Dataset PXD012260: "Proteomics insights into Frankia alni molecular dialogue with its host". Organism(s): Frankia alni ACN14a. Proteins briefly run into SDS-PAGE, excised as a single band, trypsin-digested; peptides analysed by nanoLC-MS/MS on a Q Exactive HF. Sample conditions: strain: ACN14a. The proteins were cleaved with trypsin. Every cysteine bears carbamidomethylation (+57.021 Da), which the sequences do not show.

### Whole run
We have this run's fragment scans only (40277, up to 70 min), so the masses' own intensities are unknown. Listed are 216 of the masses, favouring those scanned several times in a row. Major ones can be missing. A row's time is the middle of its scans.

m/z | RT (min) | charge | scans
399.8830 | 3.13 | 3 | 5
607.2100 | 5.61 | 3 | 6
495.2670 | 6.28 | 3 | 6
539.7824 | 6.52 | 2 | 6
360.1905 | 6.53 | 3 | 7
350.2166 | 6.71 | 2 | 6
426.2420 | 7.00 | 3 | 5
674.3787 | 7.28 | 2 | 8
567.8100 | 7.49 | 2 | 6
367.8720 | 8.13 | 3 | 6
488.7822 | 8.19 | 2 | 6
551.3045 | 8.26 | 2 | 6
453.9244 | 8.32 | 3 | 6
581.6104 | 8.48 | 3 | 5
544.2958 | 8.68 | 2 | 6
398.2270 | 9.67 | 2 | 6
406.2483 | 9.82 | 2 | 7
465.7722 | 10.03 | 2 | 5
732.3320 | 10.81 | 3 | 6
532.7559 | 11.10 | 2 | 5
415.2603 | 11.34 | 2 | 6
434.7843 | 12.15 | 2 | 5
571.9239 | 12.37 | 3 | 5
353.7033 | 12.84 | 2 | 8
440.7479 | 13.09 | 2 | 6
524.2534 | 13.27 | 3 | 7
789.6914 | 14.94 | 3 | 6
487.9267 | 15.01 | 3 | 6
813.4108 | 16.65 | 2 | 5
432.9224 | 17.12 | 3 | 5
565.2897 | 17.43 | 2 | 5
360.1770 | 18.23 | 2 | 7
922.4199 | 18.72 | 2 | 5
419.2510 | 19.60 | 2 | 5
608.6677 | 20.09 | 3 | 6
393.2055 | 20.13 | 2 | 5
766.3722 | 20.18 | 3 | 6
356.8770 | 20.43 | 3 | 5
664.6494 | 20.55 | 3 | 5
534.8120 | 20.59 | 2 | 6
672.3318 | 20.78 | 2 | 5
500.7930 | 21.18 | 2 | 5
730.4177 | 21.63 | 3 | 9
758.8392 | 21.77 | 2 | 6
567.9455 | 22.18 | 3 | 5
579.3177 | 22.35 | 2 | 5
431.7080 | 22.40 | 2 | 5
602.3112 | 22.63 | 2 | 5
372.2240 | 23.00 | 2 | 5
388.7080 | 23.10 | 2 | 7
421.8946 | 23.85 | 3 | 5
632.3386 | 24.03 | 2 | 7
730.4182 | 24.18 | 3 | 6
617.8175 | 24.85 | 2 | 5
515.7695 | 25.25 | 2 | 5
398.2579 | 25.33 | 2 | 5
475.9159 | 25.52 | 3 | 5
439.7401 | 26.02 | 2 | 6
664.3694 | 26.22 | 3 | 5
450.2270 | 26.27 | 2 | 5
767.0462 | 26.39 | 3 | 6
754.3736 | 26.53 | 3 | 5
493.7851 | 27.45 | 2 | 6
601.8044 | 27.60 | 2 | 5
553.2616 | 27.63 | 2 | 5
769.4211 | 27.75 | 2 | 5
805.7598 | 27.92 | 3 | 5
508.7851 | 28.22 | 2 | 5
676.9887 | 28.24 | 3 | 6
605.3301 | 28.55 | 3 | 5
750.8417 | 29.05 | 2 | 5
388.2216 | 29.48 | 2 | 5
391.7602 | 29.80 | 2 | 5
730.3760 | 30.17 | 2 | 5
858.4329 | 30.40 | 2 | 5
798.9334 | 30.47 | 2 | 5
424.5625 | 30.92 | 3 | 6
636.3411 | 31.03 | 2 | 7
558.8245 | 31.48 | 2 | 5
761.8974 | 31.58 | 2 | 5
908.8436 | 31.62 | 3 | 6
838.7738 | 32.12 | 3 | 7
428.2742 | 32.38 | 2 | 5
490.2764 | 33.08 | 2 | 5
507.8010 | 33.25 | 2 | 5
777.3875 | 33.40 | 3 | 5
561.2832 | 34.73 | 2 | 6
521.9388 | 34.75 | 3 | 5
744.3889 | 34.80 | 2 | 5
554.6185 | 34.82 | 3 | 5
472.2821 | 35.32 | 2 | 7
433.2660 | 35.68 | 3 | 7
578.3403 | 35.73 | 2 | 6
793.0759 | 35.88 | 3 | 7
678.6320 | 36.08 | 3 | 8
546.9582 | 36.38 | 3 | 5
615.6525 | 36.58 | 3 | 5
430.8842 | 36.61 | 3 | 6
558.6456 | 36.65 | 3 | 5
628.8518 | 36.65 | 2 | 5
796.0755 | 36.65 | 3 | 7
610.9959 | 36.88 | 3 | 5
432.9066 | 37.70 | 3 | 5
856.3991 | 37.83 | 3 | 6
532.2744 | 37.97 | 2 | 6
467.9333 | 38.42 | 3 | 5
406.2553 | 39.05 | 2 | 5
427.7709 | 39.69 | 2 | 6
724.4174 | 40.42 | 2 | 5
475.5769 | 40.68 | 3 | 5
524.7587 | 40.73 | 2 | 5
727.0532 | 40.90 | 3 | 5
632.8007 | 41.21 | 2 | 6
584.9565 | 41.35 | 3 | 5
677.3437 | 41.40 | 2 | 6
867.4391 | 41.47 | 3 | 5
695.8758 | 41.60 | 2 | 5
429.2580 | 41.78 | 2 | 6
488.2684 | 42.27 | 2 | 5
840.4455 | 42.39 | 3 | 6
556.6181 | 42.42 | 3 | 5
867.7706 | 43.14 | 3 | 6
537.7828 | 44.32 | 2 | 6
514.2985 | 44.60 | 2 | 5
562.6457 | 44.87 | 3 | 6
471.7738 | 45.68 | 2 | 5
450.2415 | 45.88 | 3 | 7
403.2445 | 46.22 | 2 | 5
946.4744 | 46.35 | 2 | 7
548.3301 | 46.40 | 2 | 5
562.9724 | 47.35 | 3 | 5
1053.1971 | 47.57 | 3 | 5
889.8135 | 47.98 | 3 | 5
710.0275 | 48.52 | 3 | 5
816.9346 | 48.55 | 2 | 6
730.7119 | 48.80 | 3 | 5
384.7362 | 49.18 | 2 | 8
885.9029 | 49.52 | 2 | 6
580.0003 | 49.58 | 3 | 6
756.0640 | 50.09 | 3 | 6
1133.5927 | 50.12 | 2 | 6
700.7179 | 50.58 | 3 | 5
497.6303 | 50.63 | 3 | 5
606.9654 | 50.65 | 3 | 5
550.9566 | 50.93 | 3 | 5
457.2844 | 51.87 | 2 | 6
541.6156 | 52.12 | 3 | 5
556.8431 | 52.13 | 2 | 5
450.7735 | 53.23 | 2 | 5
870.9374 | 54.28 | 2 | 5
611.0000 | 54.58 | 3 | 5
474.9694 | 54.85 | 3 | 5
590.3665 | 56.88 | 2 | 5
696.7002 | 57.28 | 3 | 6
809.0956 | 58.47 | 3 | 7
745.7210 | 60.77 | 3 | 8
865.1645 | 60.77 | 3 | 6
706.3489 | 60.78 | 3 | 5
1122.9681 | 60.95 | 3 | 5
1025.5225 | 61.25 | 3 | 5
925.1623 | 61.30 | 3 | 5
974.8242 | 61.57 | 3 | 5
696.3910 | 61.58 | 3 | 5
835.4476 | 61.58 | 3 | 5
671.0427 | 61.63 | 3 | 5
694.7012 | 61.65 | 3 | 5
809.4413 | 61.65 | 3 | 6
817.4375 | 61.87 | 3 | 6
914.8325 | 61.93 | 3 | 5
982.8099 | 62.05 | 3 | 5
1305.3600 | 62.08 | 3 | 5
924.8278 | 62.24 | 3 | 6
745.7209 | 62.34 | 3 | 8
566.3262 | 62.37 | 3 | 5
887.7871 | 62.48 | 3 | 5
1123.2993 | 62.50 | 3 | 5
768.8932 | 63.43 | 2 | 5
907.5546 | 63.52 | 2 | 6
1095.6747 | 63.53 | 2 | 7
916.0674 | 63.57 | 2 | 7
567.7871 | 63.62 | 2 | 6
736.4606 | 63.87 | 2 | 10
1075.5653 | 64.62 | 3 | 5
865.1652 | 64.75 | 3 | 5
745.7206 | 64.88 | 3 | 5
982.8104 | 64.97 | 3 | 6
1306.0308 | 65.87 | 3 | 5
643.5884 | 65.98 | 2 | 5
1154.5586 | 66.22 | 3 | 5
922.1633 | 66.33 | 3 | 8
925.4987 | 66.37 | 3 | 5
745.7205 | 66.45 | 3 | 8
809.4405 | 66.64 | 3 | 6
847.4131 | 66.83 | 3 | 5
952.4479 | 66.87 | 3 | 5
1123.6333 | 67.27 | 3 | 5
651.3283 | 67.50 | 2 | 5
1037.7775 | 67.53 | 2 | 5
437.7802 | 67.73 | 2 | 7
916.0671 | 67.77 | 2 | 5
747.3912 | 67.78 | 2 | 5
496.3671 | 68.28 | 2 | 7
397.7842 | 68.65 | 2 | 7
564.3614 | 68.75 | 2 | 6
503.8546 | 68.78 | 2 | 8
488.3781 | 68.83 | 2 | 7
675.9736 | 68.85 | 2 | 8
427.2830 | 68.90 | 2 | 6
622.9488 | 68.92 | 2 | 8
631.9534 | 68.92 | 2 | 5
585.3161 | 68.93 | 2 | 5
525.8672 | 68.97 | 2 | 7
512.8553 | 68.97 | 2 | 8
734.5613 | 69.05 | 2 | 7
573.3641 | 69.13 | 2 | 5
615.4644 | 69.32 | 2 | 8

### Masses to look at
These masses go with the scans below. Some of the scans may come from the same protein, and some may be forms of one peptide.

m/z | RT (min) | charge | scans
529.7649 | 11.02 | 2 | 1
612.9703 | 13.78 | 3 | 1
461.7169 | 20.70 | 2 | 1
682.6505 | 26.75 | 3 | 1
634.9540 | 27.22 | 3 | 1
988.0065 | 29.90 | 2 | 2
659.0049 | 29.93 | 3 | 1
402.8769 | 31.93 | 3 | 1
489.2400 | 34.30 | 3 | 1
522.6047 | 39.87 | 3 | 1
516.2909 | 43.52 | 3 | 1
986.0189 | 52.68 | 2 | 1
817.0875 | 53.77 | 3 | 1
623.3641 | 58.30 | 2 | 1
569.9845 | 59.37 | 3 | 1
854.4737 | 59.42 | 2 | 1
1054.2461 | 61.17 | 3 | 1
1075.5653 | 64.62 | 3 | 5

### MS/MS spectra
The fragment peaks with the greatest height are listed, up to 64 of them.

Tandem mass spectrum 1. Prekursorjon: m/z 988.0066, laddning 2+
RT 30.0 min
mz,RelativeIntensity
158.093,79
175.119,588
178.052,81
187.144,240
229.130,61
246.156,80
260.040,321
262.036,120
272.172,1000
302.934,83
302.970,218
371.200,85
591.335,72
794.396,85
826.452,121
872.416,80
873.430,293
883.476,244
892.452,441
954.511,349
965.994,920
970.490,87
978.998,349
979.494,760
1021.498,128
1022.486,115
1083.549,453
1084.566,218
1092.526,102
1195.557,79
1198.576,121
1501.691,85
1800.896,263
Ions assigned: y1 (175.119), y2 (246.156), y9 (826.452), y10 (883.476), y11 (954.511), y12 (1083.549), y13 (1198.576), b8 (892.452), b9 (1021.498), b10 (1092.526), b16++ (794.396), b19 (1800.896), y1-NH3 (158.093), y2-NH3 (229.130), y4-NH3 (371.200), y18-NH3++ (872.416), a2 (187.144), precursor-H2O++ (978.998), precursor-NH3++ (979.494)
Ranked matches:
#1 TISGVYRDEAGPAGNVAAAR, 90%
Source protein: methylmalonyl-CoA mutase (mutB, Q0RFZ8)

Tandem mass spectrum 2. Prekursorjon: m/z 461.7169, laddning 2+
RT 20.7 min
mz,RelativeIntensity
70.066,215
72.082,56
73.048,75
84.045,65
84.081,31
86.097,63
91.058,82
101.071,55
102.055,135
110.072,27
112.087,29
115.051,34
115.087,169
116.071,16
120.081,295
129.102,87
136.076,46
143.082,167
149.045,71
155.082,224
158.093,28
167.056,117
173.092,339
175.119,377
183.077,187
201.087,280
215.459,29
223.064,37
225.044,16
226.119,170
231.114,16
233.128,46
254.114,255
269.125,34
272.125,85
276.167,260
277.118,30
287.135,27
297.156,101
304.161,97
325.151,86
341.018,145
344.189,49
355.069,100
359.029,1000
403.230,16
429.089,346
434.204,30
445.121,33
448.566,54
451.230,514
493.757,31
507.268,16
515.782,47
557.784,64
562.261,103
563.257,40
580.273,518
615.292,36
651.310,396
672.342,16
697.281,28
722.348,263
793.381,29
Ions assigned: y1 (175.119), y2 (304.161), y3 (451.230), y4 (580.273), y5 (651.310), y6 (722.348), y7 (793.381), b2 (201.087), b3 (272.125), y1-NH3 (158.093), y2-NH3 (287.135), y3-NH3 (434.204), y4-H2O (562.261), b2-H2O (183.077), b3-H2O (254.114), b4-H2O (325.151), a1 (102.055), a2 (173.092), internal AA-CO (115.087), internal AA (143.082), internal EF (277.118), Imm-E-H2O (84.045), Imm-R-NH3 (112.087), Imm-F (120.081)
Ranked matches:
#1 EAAAEFER, 99%
Source protein: methylmalonyl-CoA mutase (mutB, Q0RFZ8)

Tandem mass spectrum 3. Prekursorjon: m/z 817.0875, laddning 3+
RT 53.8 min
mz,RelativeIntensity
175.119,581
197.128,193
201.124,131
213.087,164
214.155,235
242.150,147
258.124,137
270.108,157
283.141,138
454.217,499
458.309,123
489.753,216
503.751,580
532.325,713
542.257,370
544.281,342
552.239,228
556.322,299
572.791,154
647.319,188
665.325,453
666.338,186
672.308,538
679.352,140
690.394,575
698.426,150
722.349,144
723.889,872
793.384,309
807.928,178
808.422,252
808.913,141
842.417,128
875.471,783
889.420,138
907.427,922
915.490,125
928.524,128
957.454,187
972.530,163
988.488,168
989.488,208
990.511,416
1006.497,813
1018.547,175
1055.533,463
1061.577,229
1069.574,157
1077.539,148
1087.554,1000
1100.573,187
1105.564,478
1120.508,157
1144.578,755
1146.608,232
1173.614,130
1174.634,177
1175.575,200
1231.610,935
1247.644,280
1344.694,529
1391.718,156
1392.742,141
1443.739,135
Ions assigned: y1 (175.119), y4 (532.325), y6 (690.394), y8 (875.471), y10 (1087.554), y10++ (544.281), y11 (1144.578), y11++ (572.791), y12 (1231.610), y13 (1344.694), b5 (552.239), b6 (665.325), b7 (722.349), b8 (793.384), b9 (907.427), b9++ (454.217), b10 (1006.497), b10++ (503.751), b11 (1105.564), b6-H2O (647.319), b9-H2O (889.420), b10-H2O (988.488), internal LS (201.124), internal PD (213.087), internal IGA (242.150), internal GPD (270.108), b10-H2O 13C (989.488)
Ranked matches:
#1 EGHDLIGANVVLSGPDGQGTPFIR, 99%
Source protein: Alpha-1,4-glucan:maltose-1-phosphate maltosyltransferase (glgE, Q0RDE5)

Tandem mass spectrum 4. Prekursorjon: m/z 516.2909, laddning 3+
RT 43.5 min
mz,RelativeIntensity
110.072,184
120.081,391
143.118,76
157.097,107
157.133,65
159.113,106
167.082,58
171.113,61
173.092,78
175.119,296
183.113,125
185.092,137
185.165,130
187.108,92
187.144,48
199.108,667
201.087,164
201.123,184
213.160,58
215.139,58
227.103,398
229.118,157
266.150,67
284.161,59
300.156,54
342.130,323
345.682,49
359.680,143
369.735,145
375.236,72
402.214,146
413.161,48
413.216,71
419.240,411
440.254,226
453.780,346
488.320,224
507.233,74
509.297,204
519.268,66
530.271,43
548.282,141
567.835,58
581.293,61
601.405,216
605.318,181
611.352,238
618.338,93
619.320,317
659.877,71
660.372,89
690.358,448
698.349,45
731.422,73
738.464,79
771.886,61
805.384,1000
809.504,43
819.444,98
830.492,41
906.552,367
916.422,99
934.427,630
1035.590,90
Ions assigned: y1 (175.119), y3 (375.236), y4 (488.320), y5 (601.405), y6 (738.464), y6++ (369.735), y7 (809.504), y8 (906.552), y8++ (453.780), y9 (1035.590), y10++ (567.835), y11++ (611.352), y12++ (659.877), y12+++ (440.254), b2 (229.118), y9-H2O++ (509.297), a2 (201.123), internal PSV-H2O (266.150), internal PSV (284.161), internal PAHI (419.240), internal PSVEPA (581.293), Imm-H (110.072), y12++ 13C (660.372)
Ranked matches:
#1 LDPSVEPAHILTVR, 99%
Source protein: Alpha-1,4-glucan:maltose-1-phosphate maltosyltransferase (glgE, Q0RDE5)

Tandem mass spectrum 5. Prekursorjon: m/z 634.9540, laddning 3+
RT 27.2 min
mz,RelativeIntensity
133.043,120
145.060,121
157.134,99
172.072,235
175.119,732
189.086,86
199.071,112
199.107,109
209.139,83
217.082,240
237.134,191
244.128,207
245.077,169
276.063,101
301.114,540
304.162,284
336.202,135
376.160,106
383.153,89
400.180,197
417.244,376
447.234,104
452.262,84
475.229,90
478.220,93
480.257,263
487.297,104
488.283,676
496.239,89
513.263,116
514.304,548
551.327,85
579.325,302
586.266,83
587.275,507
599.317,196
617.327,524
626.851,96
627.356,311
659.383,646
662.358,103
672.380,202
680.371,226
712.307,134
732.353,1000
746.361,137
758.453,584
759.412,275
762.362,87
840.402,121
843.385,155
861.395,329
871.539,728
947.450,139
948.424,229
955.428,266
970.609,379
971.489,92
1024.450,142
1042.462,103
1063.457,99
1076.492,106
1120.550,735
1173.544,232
Ions assigned: y1 (175.119), y2 (304.162), y3 (417.244), y4 (488.283), y5 (617.327), y6 (732.353), y7 (861.395), y8 (948.424), y9 (1063.457), y12++ (712.307), b2 (145.060), b3 (244.128), b5 (480.257), b6 (579.325), b7 (680.371), b8 (840.402), b9 (955.428), b9++ (478.220), b10 (1042.462), y5-H2O (599.317), y7-H2O (843.385), b7-H2O (662.358), b10-H2O (1024.450), a5 (452.262), a6 (551.327), internal SE-CO (189.086), internal SE-H2O (199.071), internal VH-CO (209.139), internal SE (217.082), internal VH (237.134), internal ED (245.077), internal CD (276.063), internal VVH (336.202), Imm-C(cam) (133.043)
Ranked matches:
#1 SGVVHVTCDSEDEAIER, 99%
Source protein: Propionyl-CoA carboxylase beta chain 6 (PCCase) (Propanoyl-CoA:carbon dioxide ligase) (pccB, Q0RE10)
Probably co-isolated: NGEVLVGEVAKR (2+, m/z 635.86): b2 (172.072), b3 (301.114), b4 (400.180), b5 (513.263), y6 (659.383), y7 (758.453), y8 (871.539), y9 (970.609)

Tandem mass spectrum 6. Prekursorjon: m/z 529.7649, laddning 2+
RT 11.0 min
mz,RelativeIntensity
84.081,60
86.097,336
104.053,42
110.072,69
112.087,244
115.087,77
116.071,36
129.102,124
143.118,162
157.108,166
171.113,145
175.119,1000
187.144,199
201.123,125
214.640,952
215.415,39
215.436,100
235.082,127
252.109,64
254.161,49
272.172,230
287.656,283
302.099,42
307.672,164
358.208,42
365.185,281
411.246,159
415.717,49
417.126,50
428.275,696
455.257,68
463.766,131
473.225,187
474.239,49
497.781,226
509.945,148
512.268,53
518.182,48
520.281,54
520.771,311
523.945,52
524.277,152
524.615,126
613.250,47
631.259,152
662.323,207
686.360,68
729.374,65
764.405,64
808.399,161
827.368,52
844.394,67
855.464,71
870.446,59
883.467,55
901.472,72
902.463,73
Ions assigned: y1 (175.119), y3 (428.275), y5++ (307.672), y6 (729.374), y6++ (365.185), y7 (844.394), y8++ (473.225), b6 (631.259), y1-H2O (157.108), y3-NH3 (411.246), y7-NH3 (827.368), b6-H2O (613.250), a2 (187.144), internal DDA (302.099), internal DDAD (417.126), Imm-L/I (86.097), Imm-R-NH3 (112.087)
Ranked matches:
#1 LTDDADPRR, 95%
Source protein: Alpha-1,4-glucan:maltose-1-phosphate maltosyltransferase (glgE, Q0RDE5)

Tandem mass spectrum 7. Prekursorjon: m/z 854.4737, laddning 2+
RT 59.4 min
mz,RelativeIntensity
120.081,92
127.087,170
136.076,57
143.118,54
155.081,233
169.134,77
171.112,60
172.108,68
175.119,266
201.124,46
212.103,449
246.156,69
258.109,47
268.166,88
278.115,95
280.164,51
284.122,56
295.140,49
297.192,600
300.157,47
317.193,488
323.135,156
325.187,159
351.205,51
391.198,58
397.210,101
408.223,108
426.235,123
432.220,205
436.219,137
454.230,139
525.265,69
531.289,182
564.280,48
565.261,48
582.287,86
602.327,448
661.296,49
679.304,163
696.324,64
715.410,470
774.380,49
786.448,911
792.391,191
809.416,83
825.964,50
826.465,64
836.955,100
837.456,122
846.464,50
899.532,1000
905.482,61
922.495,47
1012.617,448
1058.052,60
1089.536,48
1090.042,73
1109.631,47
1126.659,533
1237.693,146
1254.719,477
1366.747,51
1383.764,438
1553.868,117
Ions assigned: y1 (175.119), y2 (246.156), y3 (317.193), y4 (432.220), y5 (531.289), y6 (602.327), y7 (715.410), y8 (786.448), y9 (899.532), y10 (1012.617), y11 (1126.659), y12 (1254.719), y13 (1383.764), y15 (1553.868), y16++ (825.964), b2 (155.081), b3 (212.103), b4 (325.187), b5 (454.230), b6 (582.287), b8 (809.416), b9 (922.495), y11-NH3 (1109.631), y12-NH3 (1237.693), b5-H2O (436.219), b6-H2O (564.280), b6-NH3 (565.261), b7-NH3 (679.304), b8-NH3 (792.391), b9-NH3 (905.482), a2 (127.087), a4 (297.192), a5 (426.235), internal GL-CO (143.118), internal GL (171.112), internal EQ (258.109), internal PGL (268.166), internal GLE (300.157), internal PGLE (397.210), internal PGLEQ (525.265), y16++ 13C (826.465)
Ranked matches:
#1 GPGLEQNLLALAVDAAR, 99%
Source protein: methylmalonyl-CoA mutase (mutB, Q0RFZ8)

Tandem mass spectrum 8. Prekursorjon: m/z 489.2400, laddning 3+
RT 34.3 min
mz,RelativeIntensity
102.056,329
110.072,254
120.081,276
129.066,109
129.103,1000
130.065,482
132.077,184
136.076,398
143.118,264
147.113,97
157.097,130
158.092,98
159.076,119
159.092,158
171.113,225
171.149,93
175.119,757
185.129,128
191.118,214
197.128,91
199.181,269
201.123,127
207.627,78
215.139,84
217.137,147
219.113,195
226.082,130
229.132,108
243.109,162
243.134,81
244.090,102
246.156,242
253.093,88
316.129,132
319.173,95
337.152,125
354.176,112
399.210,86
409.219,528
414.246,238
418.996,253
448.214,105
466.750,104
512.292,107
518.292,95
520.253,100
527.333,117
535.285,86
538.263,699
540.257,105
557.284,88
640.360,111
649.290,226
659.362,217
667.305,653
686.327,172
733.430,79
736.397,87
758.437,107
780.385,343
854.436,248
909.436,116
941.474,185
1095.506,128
Ions assigned: y1 (175.119), y2 (246.156), y3 (409.219), y4 (538.263), y5 (667.305), y6 (780.385), y7 (909.436), y8 (1095.506), b2 (243.109), b4 (557.284), b5 (686.327), y1-NH3 (158.092), y2-NH3 (229.132), y4-H2O (520.253), y5-H2O (649.290), b2-NH3 (226.082), b3-NH3 (354.176), b4-NH3 (540.257), internal EL-CO (215.139), internal EL (243.134), internal WE (316.129), Imm-E (102.056), Imm-Y (136.076), Imm-W (159.092)
Ranked matches:
#1 NQKWELEEYAR, 99%
Source protein: Alpha-1,4-glucan:maltose-1-phosphate maltosyltransferase (glgE, Q0RDE5)
Probably co-isolated: AFVFISHR (2+, m/z 488.77): b2 (219.113), y3 (399.210), y4 (512.292), y5 (659.362), y6 (758.437)

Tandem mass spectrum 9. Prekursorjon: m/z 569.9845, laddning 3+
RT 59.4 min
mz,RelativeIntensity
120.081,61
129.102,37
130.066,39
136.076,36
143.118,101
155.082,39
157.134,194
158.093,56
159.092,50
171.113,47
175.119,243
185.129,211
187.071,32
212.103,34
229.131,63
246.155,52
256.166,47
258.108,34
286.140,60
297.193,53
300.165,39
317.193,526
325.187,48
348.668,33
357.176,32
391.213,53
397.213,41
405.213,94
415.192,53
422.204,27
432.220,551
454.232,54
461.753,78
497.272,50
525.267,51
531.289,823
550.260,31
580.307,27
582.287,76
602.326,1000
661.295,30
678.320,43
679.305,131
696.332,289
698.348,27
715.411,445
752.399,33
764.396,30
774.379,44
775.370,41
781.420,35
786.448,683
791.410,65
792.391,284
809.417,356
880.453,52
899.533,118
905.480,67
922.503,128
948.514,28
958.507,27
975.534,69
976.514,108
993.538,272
The same neutral mass as scan 7, at another charge and at about the same time. Recurring here: scan 7's y2, y3, y4, y5, y6, y7, y8 and y9.
Ions assigned: y1 (175.119), y2 (246.155), y3 (317.193), y4 (432.220), y5 (531.289), y6 (602.326), y7 (715.411), y8 (786.448), y9 (899.533), b2 (155.082), b3 (212.103), b4 (325.187), b5 (454.232), b6 (582.287), b7 (696.332), b8 (809.417), b9 (922.503), b10 (993.538), y1-NH3 (158.093), y2-NH3 (229.131), y3-NH3 (300.165), y4-NH3 (415.192), b7-H2O (678.320), b7-NH3 (679.305), b8-H2O (791.410), b8-NH3 (792.391), b9-NH3 (905.480), b10-H2O (975.534), b10-NH3 (976.514), a4 (297.193), a8 (781.420), internal GL-CO (143.118), internal LA-CO (157.134), internal GL (171.113), internal LA (185.129), internal DA (187.071), internal ALA (256.166), internal EQ (258.108), internal AVD (286.140), internal AVDA (357.176), internal PGLEQ (525.267)
Ranked matches:
#1 GPGLEQNLLALAVDAAR, 99%
Source protein: methylmalonyl-CoA mutase (mutB, Q0RFZ8)

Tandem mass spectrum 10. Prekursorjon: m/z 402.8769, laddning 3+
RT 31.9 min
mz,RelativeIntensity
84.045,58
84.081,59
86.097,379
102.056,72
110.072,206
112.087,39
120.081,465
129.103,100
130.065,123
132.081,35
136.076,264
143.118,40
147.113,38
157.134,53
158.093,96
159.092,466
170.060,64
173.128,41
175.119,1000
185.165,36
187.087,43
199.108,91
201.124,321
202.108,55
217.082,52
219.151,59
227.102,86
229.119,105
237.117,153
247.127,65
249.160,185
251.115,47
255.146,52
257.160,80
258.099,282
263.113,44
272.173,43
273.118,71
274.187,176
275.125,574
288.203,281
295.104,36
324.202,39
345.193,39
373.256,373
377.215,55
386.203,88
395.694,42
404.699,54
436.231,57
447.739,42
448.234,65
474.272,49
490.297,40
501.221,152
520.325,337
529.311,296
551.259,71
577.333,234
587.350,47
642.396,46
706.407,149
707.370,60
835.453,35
Ions assigned: y1 (175.119), y2 (274.187), y3 (373.256), y4 (520.325), y5 (706.407), y6 (835.453), b2 (275.125), b4 (501.221), b4++ (251.115), y1-NH3 (158.093), y2-NH3 (257.160), y5-NH3++ (345.193), a2 (247.127), internal PE-CO (199.108), internal PE (227.102), Imm-E-H2O (84.045), Imm-E (102.056), Imm-H (110.072), Imm-R-NH3 (112.087), Imm-F (120.081), Imm-W (159.092)
Ranked matches:
#1 HHPEWFVVR, 99%
Source protein: Alpha-1,4-glucan:maltose-1-phosphate maltosyltransferase (glgE, Q0RDE5)

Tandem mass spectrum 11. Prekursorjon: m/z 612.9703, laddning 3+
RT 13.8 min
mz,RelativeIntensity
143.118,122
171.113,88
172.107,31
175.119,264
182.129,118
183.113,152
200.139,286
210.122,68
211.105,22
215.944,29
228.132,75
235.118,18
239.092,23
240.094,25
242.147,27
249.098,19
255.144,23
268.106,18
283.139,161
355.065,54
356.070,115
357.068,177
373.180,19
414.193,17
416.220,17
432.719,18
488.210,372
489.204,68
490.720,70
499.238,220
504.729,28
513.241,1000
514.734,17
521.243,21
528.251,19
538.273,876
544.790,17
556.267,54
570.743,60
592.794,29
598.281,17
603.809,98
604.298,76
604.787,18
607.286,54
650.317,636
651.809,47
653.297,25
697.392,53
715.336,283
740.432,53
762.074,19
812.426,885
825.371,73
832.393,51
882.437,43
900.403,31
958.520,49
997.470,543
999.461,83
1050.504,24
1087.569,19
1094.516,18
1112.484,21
Ions assigned: y1 (175.119), y4 (538.273), y5 (653.297), y8++ (513.241), y14+++ (556.267), b2 (171.113), b3 (242.147), b7 (697.392), b8 (812.426), b12++ (650.317), y4-NH3 (521.243), y8-NH3++ (504.729), a2 (143.118), precursor-NH3+++ (607.286), internal PH (235.118), internal DTR (373.180), internal RDDT (488.210)
Ranked matches:
#1 AVAALRDDTRDDPHER, 90%
Source protein: Alpha-1,4-glucan:maltose-1-phosphate maltosyltransferase (glgE, Q0RDE5)

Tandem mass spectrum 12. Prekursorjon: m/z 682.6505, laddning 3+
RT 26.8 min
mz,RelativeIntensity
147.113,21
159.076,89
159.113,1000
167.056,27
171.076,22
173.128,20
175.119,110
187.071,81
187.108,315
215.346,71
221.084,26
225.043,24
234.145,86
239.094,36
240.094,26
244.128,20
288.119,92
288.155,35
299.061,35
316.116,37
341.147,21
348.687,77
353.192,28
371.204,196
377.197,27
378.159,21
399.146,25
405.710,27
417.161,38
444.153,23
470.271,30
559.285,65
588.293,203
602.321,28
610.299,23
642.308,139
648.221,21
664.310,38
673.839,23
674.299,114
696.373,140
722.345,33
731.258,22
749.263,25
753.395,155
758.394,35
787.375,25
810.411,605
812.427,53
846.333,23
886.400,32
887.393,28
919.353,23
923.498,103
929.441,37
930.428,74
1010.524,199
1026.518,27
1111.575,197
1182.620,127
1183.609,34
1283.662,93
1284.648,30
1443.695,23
Ions assigned: y1 (147.113), y2 (234.145), y3 (371.204), y4 (470.271), y6 (696.373), y6++ (348.687), y7 (753.395), y7++ (377.197), y8 (810.411), y8++ (405.710), y9 (923.498), y10 (1010.524), y11 (1111.575), y12 (1182.620), y13 (1283.662), y14 (1443.695), y14++ (722.345), y18++ (930.428), b2 (187.108), b3 (288.155), y3-H2O (353.192), b8-H2O (846.333), a2 (159.113), internal TG (159.076), internal GE (187.071), internal TGE (288.119), internal GEE (316.116), internal GGPE (341.147), internal TGEE (417.161)
Ranked matches:
#1 SVTGEECTATSLGGPEVHSK, 99%
Source protein: Propionyl-CoA carboxylase beta chain 6 (PCCase) (Propanoyl-CoA:carbon dioxide ligase) (pccB, Q0RE10)

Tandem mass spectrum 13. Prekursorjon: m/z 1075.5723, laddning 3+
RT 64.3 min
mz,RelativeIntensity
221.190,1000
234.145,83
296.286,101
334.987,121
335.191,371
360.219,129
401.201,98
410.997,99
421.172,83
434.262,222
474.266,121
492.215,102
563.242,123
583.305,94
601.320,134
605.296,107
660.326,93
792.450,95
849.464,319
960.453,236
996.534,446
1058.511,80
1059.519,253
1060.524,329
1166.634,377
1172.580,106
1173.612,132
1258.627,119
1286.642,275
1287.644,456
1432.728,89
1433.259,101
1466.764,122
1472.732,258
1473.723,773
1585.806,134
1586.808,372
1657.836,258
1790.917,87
Ions assigned: -
Ranked matches: unassigned

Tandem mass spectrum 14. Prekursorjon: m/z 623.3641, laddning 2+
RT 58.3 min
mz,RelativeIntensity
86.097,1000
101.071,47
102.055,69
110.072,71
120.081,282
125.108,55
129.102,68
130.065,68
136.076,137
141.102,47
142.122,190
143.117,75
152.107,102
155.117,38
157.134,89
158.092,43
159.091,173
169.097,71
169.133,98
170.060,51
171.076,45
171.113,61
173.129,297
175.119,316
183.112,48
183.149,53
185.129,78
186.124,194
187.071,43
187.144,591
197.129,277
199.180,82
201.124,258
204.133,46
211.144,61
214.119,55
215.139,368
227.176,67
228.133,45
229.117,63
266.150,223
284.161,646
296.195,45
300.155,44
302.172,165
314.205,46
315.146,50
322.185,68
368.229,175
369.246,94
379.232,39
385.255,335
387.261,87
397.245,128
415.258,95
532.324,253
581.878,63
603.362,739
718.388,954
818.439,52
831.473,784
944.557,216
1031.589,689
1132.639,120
Ions assigned: y1 (175.119), y3 (385.255), y4 (532.324), y5 (603.362), y6 (718.388), y7 (831.473), y8 (944.557), y9 (1031.589), y10 (1132.639), b2 (215.139), b3 (302.172), b4 (415.258), y1-NH3 (158.092), y3-NH3 (368.229), b2-H2O (197.129), b3-H2O (284.161), b4-H2O (397.245), a2 (187.144), a4 (387.261), internal SL-CO (173.129), internal SL-H2O (183.112), internal PL-CO (183.149), internal DA (187.071), internal LL-CO (199.180), internal SL (201.124), internal PL (211.144), internal LL (227.176), internal LD (229.117), internal SLL-H2O (296.195), internal LDA (300.155), internal SLL (314.205), Imm-L/I (86.097), Imm-F (120.081)
Ranked matches:
#1 LTSLLDAFPLR, 99%
Source protein: Alpha-1,4-glucan:maltose-1-phosphate maltosyltransferase (glgE, Q0RDE5)

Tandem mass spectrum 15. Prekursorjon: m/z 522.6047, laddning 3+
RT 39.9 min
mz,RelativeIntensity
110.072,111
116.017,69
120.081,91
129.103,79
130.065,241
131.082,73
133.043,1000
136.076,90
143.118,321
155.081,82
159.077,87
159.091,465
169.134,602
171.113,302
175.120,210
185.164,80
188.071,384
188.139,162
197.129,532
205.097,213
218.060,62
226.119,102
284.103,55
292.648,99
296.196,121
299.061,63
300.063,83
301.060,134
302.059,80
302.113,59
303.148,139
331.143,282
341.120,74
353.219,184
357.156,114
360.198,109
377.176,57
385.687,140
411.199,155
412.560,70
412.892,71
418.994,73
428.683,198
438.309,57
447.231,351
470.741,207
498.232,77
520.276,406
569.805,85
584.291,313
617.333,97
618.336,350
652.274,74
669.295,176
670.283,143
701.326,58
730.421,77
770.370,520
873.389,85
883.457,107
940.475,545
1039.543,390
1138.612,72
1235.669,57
Ions assigned: y1 (175.120), y4 (360.198), y5 (447.231), y6 (584.291), y6++ (292.648), y7 (770.370), y7++ (385.687), y8 (883.457), y9 (940.475), y9++ (470.741), y10 (1039.543), y10++ (520.276), y11 (1138.612), y11++ (569.805), y12 (1235.669), y12++ (618.336), y12+++ (412.560), b2 (171.113), b3 (331.143), y7-NH3++ (377.176), a2 (143.118), a3 (303.148), internal PV-CO (169.134), internal PV (197.129), internal GC (218.060), internal PVV (296.196), internal PVVG (353.219), Imm-H (110.072), Imm-C(cam) (133.043), Imm-W (159.091), y12+++ 13C (412.892)
Ranked matches:
#1 LGCPVVGIWHSGGAR, 99%
Source protein: Propionyl-CoA carboxylase beta chain 6 (PCCase) (Propanoyl-CoA:carbon dioxide ligase) (pccB, Q0RE10)

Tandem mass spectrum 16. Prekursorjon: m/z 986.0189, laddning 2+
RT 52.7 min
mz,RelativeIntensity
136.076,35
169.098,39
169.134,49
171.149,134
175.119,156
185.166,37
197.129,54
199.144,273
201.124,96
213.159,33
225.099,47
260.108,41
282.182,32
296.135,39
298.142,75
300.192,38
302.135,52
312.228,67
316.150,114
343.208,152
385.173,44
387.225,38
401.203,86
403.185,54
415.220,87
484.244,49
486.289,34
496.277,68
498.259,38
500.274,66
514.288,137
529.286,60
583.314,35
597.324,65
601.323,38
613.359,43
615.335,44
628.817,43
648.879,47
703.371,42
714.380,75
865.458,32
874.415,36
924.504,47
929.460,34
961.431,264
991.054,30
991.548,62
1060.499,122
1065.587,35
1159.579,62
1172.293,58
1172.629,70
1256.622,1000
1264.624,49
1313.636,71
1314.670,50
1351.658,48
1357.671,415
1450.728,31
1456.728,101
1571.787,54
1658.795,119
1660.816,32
Ions assigned: y1 (175.119), y3 (343.208), y4 (529.286), y6 (714.380), y7 (874.415), y8 (961.431), y9 (1060.499), y10 (1159.579), y11 (1256.622), y11++ (628.817), y12 (1357.671), y13 (1456.728), y14 (1571.787), y15 (1658.795), b2 (199.144), b3 (312.228), b5 (514.288), b6 (613.359), b5-H2O (496.277), a2 (171.149), a5 (486.289), internal PA (169.098), internal PV-CO (169.134), internal VI-CO (185.166), internal PV (197.129), internal IS (201.124), internal VI (213.159), internal VIS-H2O (282.182), internal ISD-H2O (298.142), internal VIS (300.192), internal SDV (302.135), internal ISD (316.150), internal SDVT (403.185), internal VISD (415.220)
Ranked matches:
#1 VVISDVTPVVSCGQWPAR selected as M+1, 99%
Source protein: Alpha-1,4-glucan:maltose-1-phosphate maltosyltransferase (glgE, Q0RDE5)

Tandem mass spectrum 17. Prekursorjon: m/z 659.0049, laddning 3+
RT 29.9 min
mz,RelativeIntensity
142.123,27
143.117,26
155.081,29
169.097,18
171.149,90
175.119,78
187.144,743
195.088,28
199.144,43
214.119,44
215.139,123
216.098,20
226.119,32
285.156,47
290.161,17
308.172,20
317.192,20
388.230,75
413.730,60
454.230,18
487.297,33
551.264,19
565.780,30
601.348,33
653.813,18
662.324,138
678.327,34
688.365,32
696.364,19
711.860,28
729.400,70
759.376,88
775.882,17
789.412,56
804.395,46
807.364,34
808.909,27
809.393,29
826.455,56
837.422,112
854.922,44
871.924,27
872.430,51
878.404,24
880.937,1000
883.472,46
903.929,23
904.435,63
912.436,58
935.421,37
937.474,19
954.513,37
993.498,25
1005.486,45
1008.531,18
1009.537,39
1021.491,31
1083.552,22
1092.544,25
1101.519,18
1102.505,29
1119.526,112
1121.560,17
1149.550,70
The same neutral mass as scan 1, in a different charge state and at about the same time. Recurring here: scan 1's b9, b10, y1, y9, y10, y11 and y12.
Ions assigned: y1 (175.119), y3 (317.192), y4 (388.230), y5 (487.297), y6 (601.348), y8 (729.400), y9 (826.455), y9++ (413.730), y10 (883.472), y11 (954.513), y12 (1083.552), y15++ (759.376), y16++ (808.909), y17++ (837.422), y18++ (880.937), y19++ (937.474), b2 (215.139), b9 (1021.491), b10 (1092.544), b11 (1149.550), y18-H2O++ (871.924), y18-NH3++ (872.430), a2 (187.144), a9 (993.498), a11 (1121.560), internal GP (155.081), internal PA (169.097), internal NV (214.119), internal AGP (226.119), internal NVA (285.156)
Ranked matches:
#1 TISGVYRDEAGPAGNVAAAR, 99%
Source protein: methylmalonyl-CoA mutase (mutB, Q0RFZ8)

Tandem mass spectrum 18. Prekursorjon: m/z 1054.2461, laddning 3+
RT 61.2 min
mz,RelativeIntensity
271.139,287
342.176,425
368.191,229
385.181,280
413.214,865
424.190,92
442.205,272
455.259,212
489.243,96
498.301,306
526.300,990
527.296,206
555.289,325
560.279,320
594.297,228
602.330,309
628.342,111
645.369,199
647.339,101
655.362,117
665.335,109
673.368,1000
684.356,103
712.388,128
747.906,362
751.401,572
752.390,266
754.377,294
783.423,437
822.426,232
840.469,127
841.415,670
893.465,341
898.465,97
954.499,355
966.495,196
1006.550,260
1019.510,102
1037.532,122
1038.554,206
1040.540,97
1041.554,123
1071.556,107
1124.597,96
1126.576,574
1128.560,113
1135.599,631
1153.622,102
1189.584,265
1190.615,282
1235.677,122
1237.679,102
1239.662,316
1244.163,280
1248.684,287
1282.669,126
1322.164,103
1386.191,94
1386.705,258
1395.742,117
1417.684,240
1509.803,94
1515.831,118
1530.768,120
Ions assigned: y4 (385.181), y5 (442.205), y6 (555.289), y8 (754.377), y9 (841.415), y10 (954.499), y12 (1126.576), y13 (1239.662), y26++ (1244.163), y32+++ (1006.550), b4 (271.139), b5 (342.176), b6 (413.214), b7 (526.300), b8 (673.368), b13 (1124.597), b14 (1237.679), y5-H2O (424.190), y7-H2O (665.335), y11-H2O (1037.532), y26-NH3++ (1235.677), b8-H2O (655.362), a7 (498.301), a8 (645.369)
Ranked matches:
#1 AAGAAAIFPPGTVIADAALELLATLSAQLGHSAA selected as M+1, 90%
Source protein: methylmalonyl-CoA mutase (mutB, Q0RFZ8)

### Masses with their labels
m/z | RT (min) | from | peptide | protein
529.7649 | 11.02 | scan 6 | LTDDADPRR | glgE
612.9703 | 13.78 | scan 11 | AVAALRDDTRDDPHER | glgE
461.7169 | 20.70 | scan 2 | EAAAEFER | mutB
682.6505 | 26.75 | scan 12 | SVTGEECTATSLGGPEVHSK | pccB
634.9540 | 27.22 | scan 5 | SGVVHVTCDSEDEAIER | pccB
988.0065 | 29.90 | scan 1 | TISGVYRDEAGPAGNVAAAR | mutB
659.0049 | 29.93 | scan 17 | TISGVYRDEAGPAGNVAAAR | mutB
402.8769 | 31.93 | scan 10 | HHPEWFVVR | glgE
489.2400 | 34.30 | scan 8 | NQKWELEEYAR | glgE
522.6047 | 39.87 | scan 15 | LGCPVVGIWHSGGAR | pccB
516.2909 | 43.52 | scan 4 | LDPSVEPAHILTVR | glgE
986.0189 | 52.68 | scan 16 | VVISDVTPVVSCGQWPAR selected as M+1 | glgE
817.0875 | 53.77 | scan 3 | EGHDLIGANVVLSGPDGQGTPFIR | glgE
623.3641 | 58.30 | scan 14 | LTSLLDAFPLR | glgE
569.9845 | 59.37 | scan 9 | GPGLEQNLLALAVDAAR | mutB
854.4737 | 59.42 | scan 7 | GPGLEQNLLALAVDAAR | mutB
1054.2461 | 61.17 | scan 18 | AAGAAAIFPPGTVIADAALELLATLSAQLGHSAA selected as M+1 | mutB
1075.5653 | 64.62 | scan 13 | unknown | -

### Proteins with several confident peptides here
- Scans 1, 2, 7, 9, 17 and 18: 4 peptides of methylmalonyl-CoA mutase (mutB, Q0RFZ8). These scans cover residues 524-540, 565-592 and 698-731 of its 731 residues.
- Scans 3, 4, 6, 8, 10, 11, 14 and 16: 8 peptides of Alpha-1,4-glucan:maltose-1-phosphate maltosyltransferase (glgE, Q0RDE5). These scans cover residues 18-35, 51-74, 157-172, 181-191, 336-344, 452-462, 593-601 and 669-682 of its 685 residues.
- Scans 5, 12 and 15: 3 peptides of Propionyl-CoA carboxylase beta chain 6 (PCCase) (Propanoyl-CoA:carbon dioxide ligase) (pccB, Q0RE10). These scans cover residues 82-96, 163-182 and 184-200 of its 467 residues.